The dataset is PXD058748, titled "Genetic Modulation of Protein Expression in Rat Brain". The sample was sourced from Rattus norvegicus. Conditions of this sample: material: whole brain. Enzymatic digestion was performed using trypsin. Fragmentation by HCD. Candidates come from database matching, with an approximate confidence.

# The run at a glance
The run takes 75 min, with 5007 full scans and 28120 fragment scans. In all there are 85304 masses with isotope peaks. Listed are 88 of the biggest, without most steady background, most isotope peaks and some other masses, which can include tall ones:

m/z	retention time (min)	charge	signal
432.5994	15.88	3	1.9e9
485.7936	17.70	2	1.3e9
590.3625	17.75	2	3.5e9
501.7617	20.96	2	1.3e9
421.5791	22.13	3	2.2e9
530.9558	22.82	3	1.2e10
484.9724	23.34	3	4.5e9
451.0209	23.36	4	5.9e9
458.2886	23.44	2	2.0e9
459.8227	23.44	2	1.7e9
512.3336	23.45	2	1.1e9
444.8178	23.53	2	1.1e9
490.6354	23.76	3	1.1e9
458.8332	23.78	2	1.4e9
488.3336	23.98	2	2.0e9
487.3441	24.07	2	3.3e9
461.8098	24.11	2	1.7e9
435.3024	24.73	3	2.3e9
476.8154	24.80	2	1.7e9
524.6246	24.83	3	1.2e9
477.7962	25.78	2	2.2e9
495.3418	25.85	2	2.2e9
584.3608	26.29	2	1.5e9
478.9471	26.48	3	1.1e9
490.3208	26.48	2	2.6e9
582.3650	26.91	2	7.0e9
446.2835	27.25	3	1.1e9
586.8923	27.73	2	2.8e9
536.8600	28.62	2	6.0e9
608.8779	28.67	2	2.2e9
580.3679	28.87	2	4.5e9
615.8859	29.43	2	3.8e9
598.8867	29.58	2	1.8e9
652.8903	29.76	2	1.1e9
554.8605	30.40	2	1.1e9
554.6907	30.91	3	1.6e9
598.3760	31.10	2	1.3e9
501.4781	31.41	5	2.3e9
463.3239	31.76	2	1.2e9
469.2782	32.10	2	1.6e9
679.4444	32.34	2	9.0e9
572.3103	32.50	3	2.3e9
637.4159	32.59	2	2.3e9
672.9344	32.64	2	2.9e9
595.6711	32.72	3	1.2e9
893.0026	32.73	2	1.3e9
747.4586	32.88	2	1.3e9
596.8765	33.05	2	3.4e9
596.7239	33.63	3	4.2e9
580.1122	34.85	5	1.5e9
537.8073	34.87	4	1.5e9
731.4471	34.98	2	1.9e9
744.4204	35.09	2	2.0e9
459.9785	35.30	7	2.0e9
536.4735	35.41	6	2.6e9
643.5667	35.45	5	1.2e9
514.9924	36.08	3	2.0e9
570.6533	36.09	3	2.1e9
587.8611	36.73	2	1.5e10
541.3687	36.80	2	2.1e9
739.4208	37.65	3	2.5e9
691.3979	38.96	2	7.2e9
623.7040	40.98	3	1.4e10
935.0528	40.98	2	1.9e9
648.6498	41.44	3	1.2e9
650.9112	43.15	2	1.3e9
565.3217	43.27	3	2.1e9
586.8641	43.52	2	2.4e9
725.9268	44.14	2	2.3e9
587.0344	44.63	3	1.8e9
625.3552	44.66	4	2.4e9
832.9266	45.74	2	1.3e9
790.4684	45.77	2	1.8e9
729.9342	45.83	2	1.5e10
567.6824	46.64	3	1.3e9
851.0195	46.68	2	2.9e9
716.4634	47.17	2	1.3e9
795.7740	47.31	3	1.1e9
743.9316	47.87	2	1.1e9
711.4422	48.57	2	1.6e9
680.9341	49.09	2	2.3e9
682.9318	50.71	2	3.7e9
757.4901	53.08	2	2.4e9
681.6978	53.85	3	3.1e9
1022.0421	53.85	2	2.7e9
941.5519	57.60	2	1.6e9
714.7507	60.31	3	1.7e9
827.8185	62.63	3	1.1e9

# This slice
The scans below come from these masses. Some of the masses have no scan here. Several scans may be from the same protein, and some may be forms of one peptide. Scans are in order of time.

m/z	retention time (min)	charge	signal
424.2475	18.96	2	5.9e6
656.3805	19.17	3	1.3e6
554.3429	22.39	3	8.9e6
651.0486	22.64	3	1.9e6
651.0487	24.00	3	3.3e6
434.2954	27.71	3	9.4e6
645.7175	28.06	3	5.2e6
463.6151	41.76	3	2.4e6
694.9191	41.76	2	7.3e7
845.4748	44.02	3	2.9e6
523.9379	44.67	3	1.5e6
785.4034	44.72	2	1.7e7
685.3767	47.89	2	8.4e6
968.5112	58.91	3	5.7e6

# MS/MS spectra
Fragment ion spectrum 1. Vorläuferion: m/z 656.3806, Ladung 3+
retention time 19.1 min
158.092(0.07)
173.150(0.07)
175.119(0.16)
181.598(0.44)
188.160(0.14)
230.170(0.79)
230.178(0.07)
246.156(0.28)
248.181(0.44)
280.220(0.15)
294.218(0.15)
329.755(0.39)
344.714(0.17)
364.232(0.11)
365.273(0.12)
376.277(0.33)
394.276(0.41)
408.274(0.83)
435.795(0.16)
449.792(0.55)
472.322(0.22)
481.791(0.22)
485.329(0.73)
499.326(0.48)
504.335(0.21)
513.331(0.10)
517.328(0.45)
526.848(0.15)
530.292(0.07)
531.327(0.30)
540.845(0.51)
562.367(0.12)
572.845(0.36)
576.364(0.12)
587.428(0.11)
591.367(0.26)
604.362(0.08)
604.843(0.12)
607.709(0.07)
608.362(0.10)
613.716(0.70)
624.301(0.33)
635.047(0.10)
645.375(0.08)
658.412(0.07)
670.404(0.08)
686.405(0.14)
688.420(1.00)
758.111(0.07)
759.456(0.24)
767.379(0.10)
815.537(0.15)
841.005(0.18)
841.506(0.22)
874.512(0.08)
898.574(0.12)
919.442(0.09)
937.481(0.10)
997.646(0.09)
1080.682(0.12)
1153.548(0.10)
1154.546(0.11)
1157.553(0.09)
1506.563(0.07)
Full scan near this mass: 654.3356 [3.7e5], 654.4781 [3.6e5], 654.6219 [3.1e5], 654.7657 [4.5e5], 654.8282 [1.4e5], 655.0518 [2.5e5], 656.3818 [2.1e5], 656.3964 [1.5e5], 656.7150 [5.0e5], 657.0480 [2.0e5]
Shortlist:
* (tmt)-K(tmt)VEM(ox)VM(ox)APSQK(tmt) | very high
Peak annotations: cleaved tag 230.17, b1++ 294.22, y4++ 344.71, y1 376.28, b3++ 408.27, b4++ 481.79, y2 504.34, b5++ 531.33, b1 587.43, y3 591.37, b6++ 604.84, precursor-CH4SO+++ 635.05, y4-H2O 670.40, y4 688.42, y5 759.46, b3 815.54, b4-CH4SO 898.57, b5-CH4SO 997.65

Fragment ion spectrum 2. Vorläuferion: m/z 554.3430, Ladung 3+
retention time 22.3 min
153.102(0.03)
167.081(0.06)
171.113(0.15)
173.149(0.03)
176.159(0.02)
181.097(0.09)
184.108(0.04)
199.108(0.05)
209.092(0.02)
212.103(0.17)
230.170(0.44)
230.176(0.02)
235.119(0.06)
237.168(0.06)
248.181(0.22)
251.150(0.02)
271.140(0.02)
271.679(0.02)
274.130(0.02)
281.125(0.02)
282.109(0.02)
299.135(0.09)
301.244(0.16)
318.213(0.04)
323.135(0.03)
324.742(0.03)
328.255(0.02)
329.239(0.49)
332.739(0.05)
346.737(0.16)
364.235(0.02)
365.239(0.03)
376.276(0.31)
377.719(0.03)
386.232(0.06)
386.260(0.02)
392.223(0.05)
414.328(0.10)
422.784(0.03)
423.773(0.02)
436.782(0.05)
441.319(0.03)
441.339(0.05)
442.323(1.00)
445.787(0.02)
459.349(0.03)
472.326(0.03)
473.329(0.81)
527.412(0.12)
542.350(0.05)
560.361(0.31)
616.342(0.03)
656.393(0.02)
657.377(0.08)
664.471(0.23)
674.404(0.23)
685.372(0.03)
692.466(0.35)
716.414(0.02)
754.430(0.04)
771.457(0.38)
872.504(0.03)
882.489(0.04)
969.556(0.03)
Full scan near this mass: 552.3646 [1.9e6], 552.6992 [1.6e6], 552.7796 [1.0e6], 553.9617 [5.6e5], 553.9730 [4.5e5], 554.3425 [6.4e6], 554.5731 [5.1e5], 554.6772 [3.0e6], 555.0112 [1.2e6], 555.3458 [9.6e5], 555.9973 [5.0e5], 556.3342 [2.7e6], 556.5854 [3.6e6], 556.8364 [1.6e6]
Shortlist:
* (tmt)-VILHPTPNSPK(tmt) | very high
Peak annotations: internal PT-CO 171.11, internal PT-H2O 181.10, internal PN-CO 184.11, internal PT 199.11, internal PN 212.10, cleaved tag 230.17, internal HP 235.12, y2++ 237.17, internal LH 251.15, y3-H2O++ 271.68, internal PNS-H2O 281.13, internal PNS 299.14, a1 301.24, b1 329.24, b4++ 346.74, internal ILH 364.24, y1 376.28, y5-NH3++ 377.72, y5++ 386.23, b5-H2O++ 386.26, a2 414.33, b6-H2O++ 436.78, b2 442.32, b6++ 445.79, y2 473.33, a3 527.41, y3-H2O 542.35, y3 560.36, y4-H2O 656.39, y4-NH3 657.38, a4 664.47, y4 674.40, b4 692.47, y5-NH3 754.43, y5 771.46, y6 872.50, y7 969.56

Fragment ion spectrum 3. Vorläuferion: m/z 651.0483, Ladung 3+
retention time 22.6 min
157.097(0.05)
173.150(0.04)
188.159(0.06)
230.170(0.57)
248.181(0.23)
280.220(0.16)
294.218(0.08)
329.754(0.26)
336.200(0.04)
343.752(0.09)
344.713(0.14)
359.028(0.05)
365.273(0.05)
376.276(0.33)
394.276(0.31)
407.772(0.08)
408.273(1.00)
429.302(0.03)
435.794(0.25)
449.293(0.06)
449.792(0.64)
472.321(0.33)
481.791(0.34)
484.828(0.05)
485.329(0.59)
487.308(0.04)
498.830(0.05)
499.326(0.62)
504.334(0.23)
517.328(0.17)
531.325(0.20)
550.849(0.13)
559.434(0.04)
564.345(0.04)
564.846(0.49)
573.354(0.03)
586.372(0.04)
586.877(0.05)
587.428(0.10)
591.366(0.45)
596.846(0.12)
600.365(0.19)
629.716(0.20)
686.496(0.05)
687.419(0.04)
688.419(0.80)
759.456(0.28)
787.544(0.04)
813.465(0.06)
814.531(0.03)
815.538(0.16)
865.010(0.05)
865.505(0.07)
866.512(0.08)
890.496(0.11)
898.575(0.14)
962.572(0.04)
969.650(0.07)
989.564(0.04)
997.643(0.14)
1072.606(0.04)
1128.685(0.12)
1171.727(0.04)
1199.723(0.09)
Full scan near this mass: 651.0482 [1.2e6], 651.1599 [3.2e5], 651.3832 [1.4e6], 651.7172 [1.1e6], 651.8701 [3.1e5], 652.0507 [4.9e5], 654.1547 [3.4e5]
Relative to scan 1, this peptide measures about 16.00 Da lighter. Recurring here: scan 1's b4++, b5++, y1, y2, y3, y4, y4++ and y5. Shifted by that mass, divided by the ion's charge: scan 1's b6++ to 596.85.
Shortlist:
* (tmt)-K(tmt)VEM(ox)VMAPSQK(tmt) | very high
Peak annotations: cleaved tag 230.17, b1++ 294.22, y4-NH3++ 336.20, b2++ 343.75, y4++ 344.71, y1 376.28, b3++ 408.27, b4++ 481.79, y2-NH3 487.31, y2 504.33, b5++ 531.33, a1 559.43, y3-H2O 573.35, b1 587.43, y3 591.37, b6++ 596.85, precursor-CH4SO+++ 629.72, b2 686.50, y4 688.42, y5 759.46, a3 787.54, b3 815.54, y6 890.50, b4-CH4SO 898.58, b4 962.57, y7 989.56, b5-CH4SO 997.64, y8-CH4SO 1072.61, b6-CH4SO 1128.69, b7-CH4SO 1199.72

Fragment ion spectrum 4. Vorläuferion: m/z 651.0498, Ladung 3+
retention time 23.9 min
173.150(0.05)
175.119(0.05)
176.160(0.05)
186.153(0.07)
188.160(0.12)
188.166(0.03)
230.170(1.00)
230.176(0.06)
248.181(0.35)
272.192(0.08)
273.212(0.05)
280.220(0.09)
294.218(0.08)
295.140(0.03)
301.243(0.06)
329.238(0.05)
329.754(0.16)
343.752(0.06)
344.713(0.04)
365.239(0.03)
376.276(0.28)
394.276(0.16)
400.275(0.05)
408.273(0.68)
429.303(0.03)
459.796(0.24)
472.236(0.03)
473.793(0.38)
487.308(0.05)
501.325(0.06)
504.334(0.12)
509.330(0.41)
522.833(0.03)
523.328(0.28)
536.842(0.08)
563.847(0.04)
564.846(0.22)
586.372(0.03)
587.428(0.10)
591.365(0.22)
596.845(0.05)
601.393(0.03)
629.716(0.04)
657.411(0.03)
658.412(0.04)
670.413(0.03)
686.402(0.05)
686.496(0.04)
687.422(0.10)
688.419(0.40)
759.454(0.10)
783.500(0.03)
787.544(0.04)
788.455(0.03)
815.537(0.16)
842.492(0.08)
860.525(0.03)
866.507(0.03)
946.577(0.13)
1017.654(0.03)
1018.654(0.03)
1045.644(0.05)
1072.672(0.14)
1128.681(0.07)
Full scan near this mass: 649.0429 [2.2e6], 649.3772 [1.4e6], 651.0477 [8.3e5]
The same precursor as scan 3. A modification may sit on another residue here, which would move the fragments between the two sites. Shared peaks include scan 3's b3++, b6++, y1, y2, y3, y4, y4++ and y5.
Shortlist:
* (tmt)-K(tmt)VEMVM(ox)APSQK(tmt) | very high
Peak annotations: cleaved tag 230.17, b1++ 294.22, b2++ 343.75, y4++ 344.71, y1 376.28, b3++ 408.27, b4++ 473.79, y2-NH3 487.31, y2 504.33, b5++ 523.33, b1 587.43, y3 591.37, b6++ 596.85, precursor-CH4SO+++ 629.72, y4-H2O 670.41, b2 686.50, y4 688.42, y5 759.45, a3 787.54, b3 815.54, y6-CH4SO 842.49, b4 946.58, a5 1017.65, a5 isotope 1018.65, b5 1045.64, b6-CH4SO 1128.68

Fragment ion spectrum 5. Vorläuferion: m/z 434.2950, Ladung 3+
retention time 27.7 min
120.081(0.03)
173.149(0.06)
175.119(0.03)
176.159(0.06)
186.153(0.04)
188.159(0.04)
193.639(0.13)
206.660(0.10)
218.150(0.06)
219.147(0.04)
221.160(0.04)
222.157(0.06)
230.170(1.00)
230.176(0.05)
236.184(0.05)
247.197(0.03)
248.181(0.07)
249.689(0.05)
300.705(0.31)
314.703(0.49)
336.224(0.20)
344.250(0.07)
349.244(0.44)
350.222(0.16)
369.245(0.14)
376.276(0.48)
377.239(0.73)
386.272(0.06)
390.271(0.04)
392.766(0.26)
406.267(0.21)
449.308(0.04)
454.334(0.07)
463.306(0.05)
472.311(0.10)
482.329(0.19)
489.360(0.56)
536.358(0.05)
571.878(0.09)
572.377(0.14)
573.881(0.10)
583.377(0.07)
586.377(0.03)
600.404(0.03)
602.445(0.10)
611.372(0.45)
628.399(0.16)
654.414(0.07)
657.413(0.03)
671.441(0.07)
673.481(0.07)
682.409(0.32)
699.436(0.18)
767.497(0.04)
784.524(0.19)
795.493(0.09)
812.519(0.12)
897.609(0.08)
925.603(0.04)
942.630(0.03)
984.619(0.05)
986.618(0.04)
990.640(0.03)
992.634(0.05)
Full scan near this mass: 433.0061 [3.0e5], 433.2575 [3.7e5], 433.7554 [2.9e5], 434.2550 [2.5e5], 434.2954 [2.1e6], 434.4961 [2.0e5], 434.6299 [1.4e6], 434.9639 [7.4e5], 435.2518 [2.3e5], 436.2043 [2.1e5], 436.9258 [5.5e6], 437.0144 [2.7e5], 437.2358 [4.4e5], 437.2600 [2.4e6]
Shortlist:
* (tmt)-RIEAILK(tmt) | high
* (tmt)-RLEALLK(tmt) | very low
Peak annotations, assuming the first: b1++ 193.64, cleaved tag 230.17, b3++ 314.70, b4++ 350.22, y1 376.28, b1 386.27, b6++ 463.31, b2-NH3 482.33, y2 489.36, a3 600.40, y3 602.45, b3-NH3 611.37, b3 628.40, a4 671.44, y4 673.48, b4-NH3 682.41, b4 699.44, a5 784.52, b5-NH3 795.49, b5 812.52, a6 897.61, b6 925.60

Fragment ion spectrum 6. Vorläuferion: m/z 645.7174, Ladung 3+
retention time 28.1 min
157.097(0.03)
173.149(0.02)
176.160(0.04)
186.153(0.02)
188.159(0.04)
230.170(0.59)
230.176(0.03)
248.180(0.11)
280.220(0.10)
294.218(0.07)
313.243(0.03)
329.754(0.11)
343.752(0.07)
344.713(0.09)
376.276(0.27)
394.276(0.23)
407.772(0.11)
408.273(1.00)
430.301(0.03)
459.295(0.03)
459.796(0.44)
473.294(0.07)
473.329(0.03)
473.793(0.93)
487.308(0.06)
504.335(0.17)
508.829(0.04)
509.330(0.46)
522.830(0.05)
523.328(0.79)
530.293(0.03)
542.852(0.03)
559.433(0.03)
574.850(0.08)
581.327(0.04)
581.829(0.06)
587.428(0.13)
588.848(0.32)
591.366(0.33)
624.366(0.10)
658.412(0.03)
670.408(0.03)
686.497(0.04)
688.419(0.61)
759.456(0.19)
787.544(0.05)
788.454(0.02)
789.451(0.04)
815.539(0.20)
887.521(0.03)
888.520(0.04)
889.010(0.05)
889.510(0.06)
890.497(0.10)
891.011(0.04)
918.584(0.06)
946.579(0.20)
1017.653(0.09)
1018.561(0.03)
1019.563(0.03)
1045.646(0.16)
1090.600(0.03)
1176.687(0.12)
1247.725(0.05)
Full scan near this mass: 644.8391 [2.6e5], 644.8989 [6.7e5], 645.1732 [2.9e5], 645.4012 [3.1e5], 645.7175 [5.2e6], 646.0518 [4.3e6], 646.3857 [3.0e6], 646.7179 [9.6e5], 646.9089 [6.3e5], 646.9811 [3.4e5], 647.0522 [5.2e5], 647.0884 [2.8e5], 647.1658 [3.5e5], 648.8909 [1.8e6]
Relative to scan 3, the neutral mass is about 15.99 Da lighter. The peaks in common include scan 3's b3++, y1, y2, y3, y4, y4++, y5 and y6. Moved by the same mass, divided by the ion's charge: scan 3's b4 to 946.58, b4++ to 473.79, b5++ to 523.33, b6++ to 588.85.
Shortlist:
* (tmt)-K(tmt)VEMVMAPSQK(tmt) | very high
Peak annotations: cleaved tag 230.17, b1++ 294.22, b2++ 343.75, y4++ 344.71, y1 376.28, b3++ 408.27, b4++ 473.79, y2-NH3 487.31, y2 504.34, b5++ 523.33, a1 559.43, b1 587.43, b6++ 588.85, y3 591.37, b7++ 624.37, y4-H2O 670.41, b2 686.50, y4 688.42, y5 759.46, a3 787.54, b3 815.54, y6 890.50, a4 918.58, b4 946.58, a5 1017.65, b5 1045.65, b6 1176.69, b7 1247.73

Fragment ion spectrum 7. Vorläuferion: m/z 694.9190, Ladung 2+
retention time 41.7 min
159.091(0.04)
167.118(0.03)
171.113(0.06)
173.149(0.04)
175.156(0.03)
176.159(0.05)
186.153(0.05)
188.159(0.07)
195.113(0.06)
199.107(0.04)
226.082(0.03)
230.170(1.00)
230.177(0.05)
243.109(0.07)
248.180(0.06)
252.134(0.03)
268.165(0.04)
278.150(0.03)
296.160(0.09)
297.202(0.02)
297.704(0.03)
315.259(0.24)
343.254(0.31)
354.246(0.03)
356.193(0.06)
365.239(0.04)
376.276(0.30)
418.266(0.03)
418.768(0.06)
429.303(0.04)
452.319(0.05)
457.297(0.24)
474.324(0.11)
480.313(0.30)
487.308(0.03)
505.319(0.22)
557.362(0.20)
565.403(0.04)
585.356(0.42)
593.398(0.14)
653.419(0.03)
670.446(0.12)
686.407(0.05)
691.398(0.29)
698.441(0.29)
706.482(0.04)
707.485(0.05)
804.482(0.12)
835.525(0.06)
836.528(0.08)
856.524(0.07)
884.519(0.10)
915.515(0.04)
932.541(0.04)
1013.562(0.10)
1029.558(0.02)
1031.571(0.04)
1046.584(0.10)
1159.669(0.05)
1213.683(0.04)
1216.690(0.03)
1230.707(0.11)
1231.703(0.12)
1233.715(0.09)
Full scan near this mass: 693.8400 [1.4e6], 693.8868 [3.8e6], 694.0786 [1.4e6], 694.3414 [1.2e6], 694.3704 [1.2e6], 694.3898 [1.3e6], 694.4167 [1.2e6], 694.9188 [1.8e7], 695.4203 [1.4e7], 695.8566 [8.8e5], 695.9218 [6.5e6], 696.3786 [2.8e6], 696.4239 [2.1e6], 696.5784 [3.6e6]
Shortlist:
* (tmt)-LNQLWEK(tmt) | very high
Peak annotations: W immonium 159.09, cleaved tag 230.17, internal NQ 243.11, a1 315.26, b1 343.25, internal NQL 356.19, y1 376.28, a2 429.30, b2 457.30, y2-H2O 487.31, y2 505.32, a3 557.36, b3 585.36, a4 670.45, precursor-NH3++ 686.41, y3 691.40, b4 698.44, y4 804.48, a5 856.52, b5 884.52, y5-NH3 915.52, y5 932.54, b6 1013.56, y6-NH3 1029.56, y6 1046.58

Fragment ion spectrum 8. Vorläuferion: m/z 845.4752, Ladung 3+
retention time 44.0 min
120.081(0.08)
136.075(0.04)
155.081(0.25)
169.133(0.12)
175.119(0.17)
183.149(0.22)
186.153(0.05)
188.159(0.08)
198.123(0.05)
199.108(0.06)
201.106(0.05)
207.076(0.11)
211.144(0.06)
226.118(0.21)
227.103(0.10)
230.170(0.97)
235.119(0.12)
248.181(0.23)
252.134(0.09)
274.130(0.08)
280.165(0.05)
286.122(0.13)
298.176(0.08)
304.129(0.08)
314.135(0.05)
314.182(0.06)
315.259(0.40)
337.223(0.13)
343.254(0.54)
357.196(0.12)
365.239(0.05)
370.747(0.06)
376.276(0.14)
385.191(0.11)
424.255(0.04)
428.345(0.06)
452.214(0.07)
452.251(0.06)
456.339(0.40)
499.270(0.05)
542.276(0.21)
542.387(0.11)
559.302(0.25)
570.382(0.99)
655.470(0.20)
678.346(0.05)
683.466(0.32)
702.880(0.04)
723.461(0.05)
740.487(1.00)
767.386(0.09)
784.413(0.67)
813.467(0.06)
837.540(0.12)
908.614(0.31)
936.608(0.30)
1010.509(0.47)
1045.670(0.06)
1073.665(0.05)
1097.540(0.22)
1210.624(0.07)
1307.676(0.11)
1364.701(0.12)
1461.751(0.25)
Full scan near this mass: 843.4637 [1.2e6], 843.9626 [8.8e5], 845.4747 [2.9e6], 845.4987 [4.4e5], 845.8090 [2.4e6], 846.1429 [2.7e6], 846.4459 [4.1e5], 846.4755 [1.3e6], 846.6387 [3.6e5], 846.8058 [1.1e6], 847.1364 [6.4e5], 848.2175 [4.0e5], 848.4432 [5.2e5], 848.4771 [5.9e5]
Shortlist:
* (tmt)-IINLGPVHPGPLSPEPQPMGVR | very high
Peak annotations: internal GP 155.08, y1 175.12, internal PL-CO 183.15, internal PQ-CO 198.12, internal PE-CO 199.11, internal PL 211.14, internal PQ 226.12, internal PE 227.10, cleaved tag 230.17, internal HP 235.12, internal PGP 252.13, internal PLS-H2O 280.17, internal PMG 286.12, internal PLS 298.18, internal SPE 314.14, y3-NH3 314.18, a1 315.26, b1 343.25, internal PMGV 385.19, a2 428.35, internal PEPQ 452.21, internal PGPLS 452.25, b2 456.34, y5-NH3 542.28, a3 542.39, y5 559.30, b3 570.38, a4 655.47, b4 683.47, b5-NH3 723.46, b5 740.49, y7-NH3 767.39, y7 784.41, b6 837.54, a7 908.61, b7 936.61, y9 1010.51, a8 1045.67, b8 1073.67, y10 1097.54, y11 1210.62, y12 1307.68, y13 1364.70, y14 1461.75

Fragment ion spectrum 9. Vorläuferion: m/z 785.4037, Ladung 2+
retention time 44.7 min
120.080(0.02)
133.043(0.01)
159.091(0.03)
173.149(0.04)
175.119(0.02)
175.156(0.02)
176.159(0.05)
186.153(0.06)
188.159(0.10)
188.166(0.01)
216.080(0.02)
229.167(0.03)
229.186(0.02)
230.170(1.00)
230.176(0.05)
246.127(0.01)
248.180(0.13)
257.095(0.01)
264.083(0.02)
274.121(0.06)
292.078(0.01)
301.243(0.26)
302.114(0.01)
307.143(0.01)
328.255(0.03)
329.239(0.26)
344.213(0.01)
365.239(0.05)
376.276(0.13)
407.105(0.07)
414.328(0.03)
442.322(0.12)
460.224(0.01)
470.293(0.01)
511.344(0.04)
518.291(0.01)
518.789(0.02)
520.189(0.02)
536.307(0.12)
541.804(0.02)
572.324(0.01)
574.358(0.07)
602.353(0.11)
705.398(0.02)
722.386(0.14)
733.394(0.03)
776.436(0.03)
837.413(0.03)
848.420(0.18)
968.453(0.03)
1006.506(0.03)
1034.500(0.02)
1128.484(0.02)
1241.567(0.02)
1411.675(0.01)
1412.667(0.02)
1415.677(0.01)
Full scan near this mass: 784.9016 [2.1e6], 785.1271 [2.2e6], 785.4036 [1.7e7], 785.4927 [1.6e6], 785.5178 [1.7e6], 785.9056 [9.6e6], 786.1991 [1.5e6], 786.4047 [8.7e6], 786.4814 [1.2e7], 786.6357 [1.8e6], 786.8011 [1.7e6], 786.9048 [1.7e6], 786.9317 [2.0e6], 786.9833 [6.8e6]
Shortlist:
* (tmt)-VLC(cam)MDWC(cam)K(tmt) | very high
Peak annotations: C(cam) immonium 133.04, W immonium 159.09, cleaved tag 230.17, internal LC(cam)-CO 246.13, internal C(cam)M-CO 264.08, internal LC(cam) 274.12, internal C(cam)M 292.08, a1 301.24, internal DW 302.11, b1 329.24, y1 376.28, internal C(cam)MD 407.11, a2 414.33, b2 442.32, internal LC(cam)MD 520.19, y2 536.31, a3 574.36, b3 602.35, a4 705.40, y3 722.39, b4 733.39, y4 837.41, b5 848.42, y5 968.45, a6 1006.51, b6 1034.50, y6 1128.48, y7 1241.57

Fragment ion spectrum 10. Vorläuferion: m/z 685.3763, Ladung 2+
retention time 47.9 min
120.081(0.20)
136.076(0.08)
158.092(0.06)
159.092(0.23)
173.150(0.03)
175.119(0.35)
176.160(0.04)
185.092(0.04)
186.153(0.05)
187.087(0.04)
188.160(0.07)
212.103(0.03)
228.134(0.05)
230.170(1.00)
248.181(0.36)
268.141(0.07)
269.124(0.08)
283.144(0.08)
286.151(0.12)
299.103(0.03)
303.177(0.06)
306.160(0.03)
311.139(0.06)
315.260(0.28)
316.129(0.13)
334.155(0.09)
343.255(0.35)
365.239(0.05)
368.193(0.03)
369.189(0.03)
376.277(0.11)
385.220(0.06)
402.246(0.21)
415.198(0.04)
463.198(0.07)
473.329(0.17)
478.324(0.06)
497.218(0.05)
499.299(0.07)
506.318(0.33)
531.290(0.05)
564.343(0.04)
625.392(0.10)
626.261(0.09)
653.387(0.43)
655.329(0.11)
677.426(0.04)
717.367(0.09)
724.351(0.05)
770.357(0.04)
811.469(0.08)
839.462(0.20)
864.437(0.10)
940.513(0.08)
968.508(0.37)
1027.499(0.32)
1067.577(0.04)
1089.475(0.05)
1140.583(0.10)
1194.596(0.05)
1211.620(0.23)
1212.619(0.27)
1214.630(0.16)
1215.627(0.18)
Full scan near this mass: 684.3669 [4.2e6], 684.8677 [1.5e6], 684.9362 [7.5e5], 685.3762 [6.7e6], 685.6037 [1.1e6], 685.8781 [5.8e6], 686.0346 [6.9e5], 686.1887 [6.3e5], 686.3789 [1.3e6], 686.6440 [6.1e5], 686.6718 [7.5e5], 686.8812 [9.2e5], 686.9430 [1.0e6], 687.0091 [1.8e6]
Shortlist:
* (tmt)-IYFWEVQR | very high
Peak annotations: F immonium 120.08, Y immonium 136.08, y1-NH3 158.09, W immonium 159.09, y1 175.12, internal VQ 228.13, cleaved tag 230.17, internal YF-CO 283.14, y2-NH3 286.15, y2 303.18, internal FW-CO 306.16, internal YF 311.14, a1 315.26, internal WE 316.13, internal FW 334.16, b1 343.26, y3-NH3 385.22, y3 402.25, internal WEV 415.20, internal FWE 463.20, a2 478.32, internal YFW 497.22, b2 506.32, y4 531.29, a3 625.39, internal YFWE 626.26, b3 653.39, y5 717.37, a4 811.47, b4 839.46, y6 864.44, a5 940.51, b5 968.51, y7 1027.50, b6 1067.58

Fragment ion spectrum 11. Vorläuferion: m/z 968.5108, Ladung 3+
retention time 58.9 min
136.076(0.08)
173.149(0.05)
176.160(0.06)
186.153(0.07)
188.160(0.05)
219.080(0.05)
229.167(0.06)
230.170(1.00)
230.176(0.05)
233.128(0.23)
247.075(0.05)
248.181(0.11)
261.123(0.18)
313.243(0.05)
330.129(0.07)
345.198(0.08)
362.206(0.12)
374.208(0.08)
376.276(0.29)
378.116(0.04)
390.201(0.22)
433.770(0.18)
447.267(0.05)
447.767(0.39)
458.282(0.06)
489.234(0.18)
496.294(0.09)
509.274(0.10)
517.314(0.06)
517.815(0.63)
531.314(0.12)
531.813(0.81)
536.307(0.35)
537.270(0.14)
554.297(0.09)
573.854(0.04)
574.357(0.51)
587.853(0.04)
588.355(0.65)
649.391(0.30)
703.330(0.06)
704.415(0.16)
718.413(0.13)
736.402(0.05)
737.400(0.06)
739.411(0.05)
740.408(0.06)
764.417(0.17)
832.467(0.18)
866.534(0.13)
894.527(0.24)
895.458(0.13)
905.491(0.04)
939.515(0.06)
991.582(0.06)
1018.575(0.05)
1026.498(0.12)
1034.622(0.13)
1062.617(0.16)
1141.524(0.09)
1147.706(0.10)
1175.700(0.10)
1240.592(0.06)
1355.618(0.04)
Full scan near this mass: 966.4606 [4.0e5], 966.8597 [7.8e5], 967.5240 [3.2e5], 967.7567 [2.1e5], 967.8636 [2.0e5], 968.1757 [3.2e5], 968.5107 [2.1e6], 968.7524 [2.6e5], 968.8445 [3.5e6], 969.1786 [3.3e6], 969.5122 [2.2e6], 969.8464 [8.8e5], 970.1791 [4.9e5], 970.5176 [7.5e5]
Shortlist:
* (tmt)-C(cam)FK(tmt)PALPYLDVDMMDIC(cam)K(tmt) | very high
Peak annotations: Y immonium 136.08, internal DM-CO 219.08, cleaved tag 230.17, internal PY-CO 233.13, internal DM 247.08, internal PY 261.12, internal DVD 330.13, a1 362.21, internal LPY 374.21, y1 376.28, internal DMM 378.12, b1 390.20, b3++ 447.77, internal PYLD 489.23, b4++ 496.29, a2 509.27, b5++ 531.81, y2 536.31, b2 537.27, b6++ 588.36, y3 649.39, internal PYLDVD 703.33, b8++ 718.41, y4 764.42, b10++ 832.47, a3 866.53, b3 894.53, y5 895.46, b12++ 939.52, b4 991.58, y6 1026.50, a5 1034.62, b5 1062.62, y7 1141.52, a6 1147.71, b6 1175.70, y8 1240.59, y9 1355.62

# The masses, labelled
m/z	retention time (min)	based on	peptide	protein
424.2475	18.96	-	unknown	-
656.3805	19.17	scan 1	(tmt)-K(tmt)VEM(ox)VM(ox)APSQK(tmt)	Ktn1
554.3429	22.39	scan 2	(tmt)-VILHPTPNSPK(tmt)	Cadps
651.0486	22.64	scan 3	(tmt)-K(tmt)VEM(ox)VMAPSQK(tmt)	Ktn1
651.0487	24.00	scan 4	(tmt)-K(tmt)VEMVM(ox)APSQK(tmt)	Ktn1
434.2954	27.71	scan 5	(tmt)-RIEAILK(tmt)	Ktn1
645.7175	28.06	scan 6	(tmt)-K(tmt)VEMVMAPSQK(tmt)	Ktn1
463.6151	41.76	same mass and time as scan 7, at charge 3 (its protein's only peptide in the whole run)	(tmt)-LNQLWEK(tmt)	Lrpap1 (rests on one peptide)
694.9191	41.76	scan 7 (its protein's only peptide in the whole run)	(tmt)-LNQLWEK(tmt)	Lrpap1 (rests on one peptide)
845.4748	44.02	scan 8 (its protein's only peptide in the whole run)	(tmt)-IINLGPVHPGPLSPEPQPMGVR	Pip4p1 (rests on one peptide)
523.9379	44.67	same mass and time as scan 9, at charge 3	(tmt)-VLC(cam)MDWC(cam)K(tmt)	Gnb5
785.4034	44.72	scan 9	(tmt)-VLC(cam)MDWC(cam)K(tmt)	Gnb5
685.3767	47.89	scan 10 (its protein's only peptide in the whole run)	(tmt)-IYFWEVQR	Sdk2 (rests on one peptide)
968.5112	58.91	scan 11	(tmt)-C(cam)FK(tmt)PALPYLDVDMMDIC(cam)K(tmt)	Cops3

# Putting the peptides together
- Scans 1, 3, 4, 5 and 6: 2 peptides of Kinectin 1 (Ktn1, A0A8I6AVJ5). These scans cover residues 180-190 and 896-902 of its 1302 residues.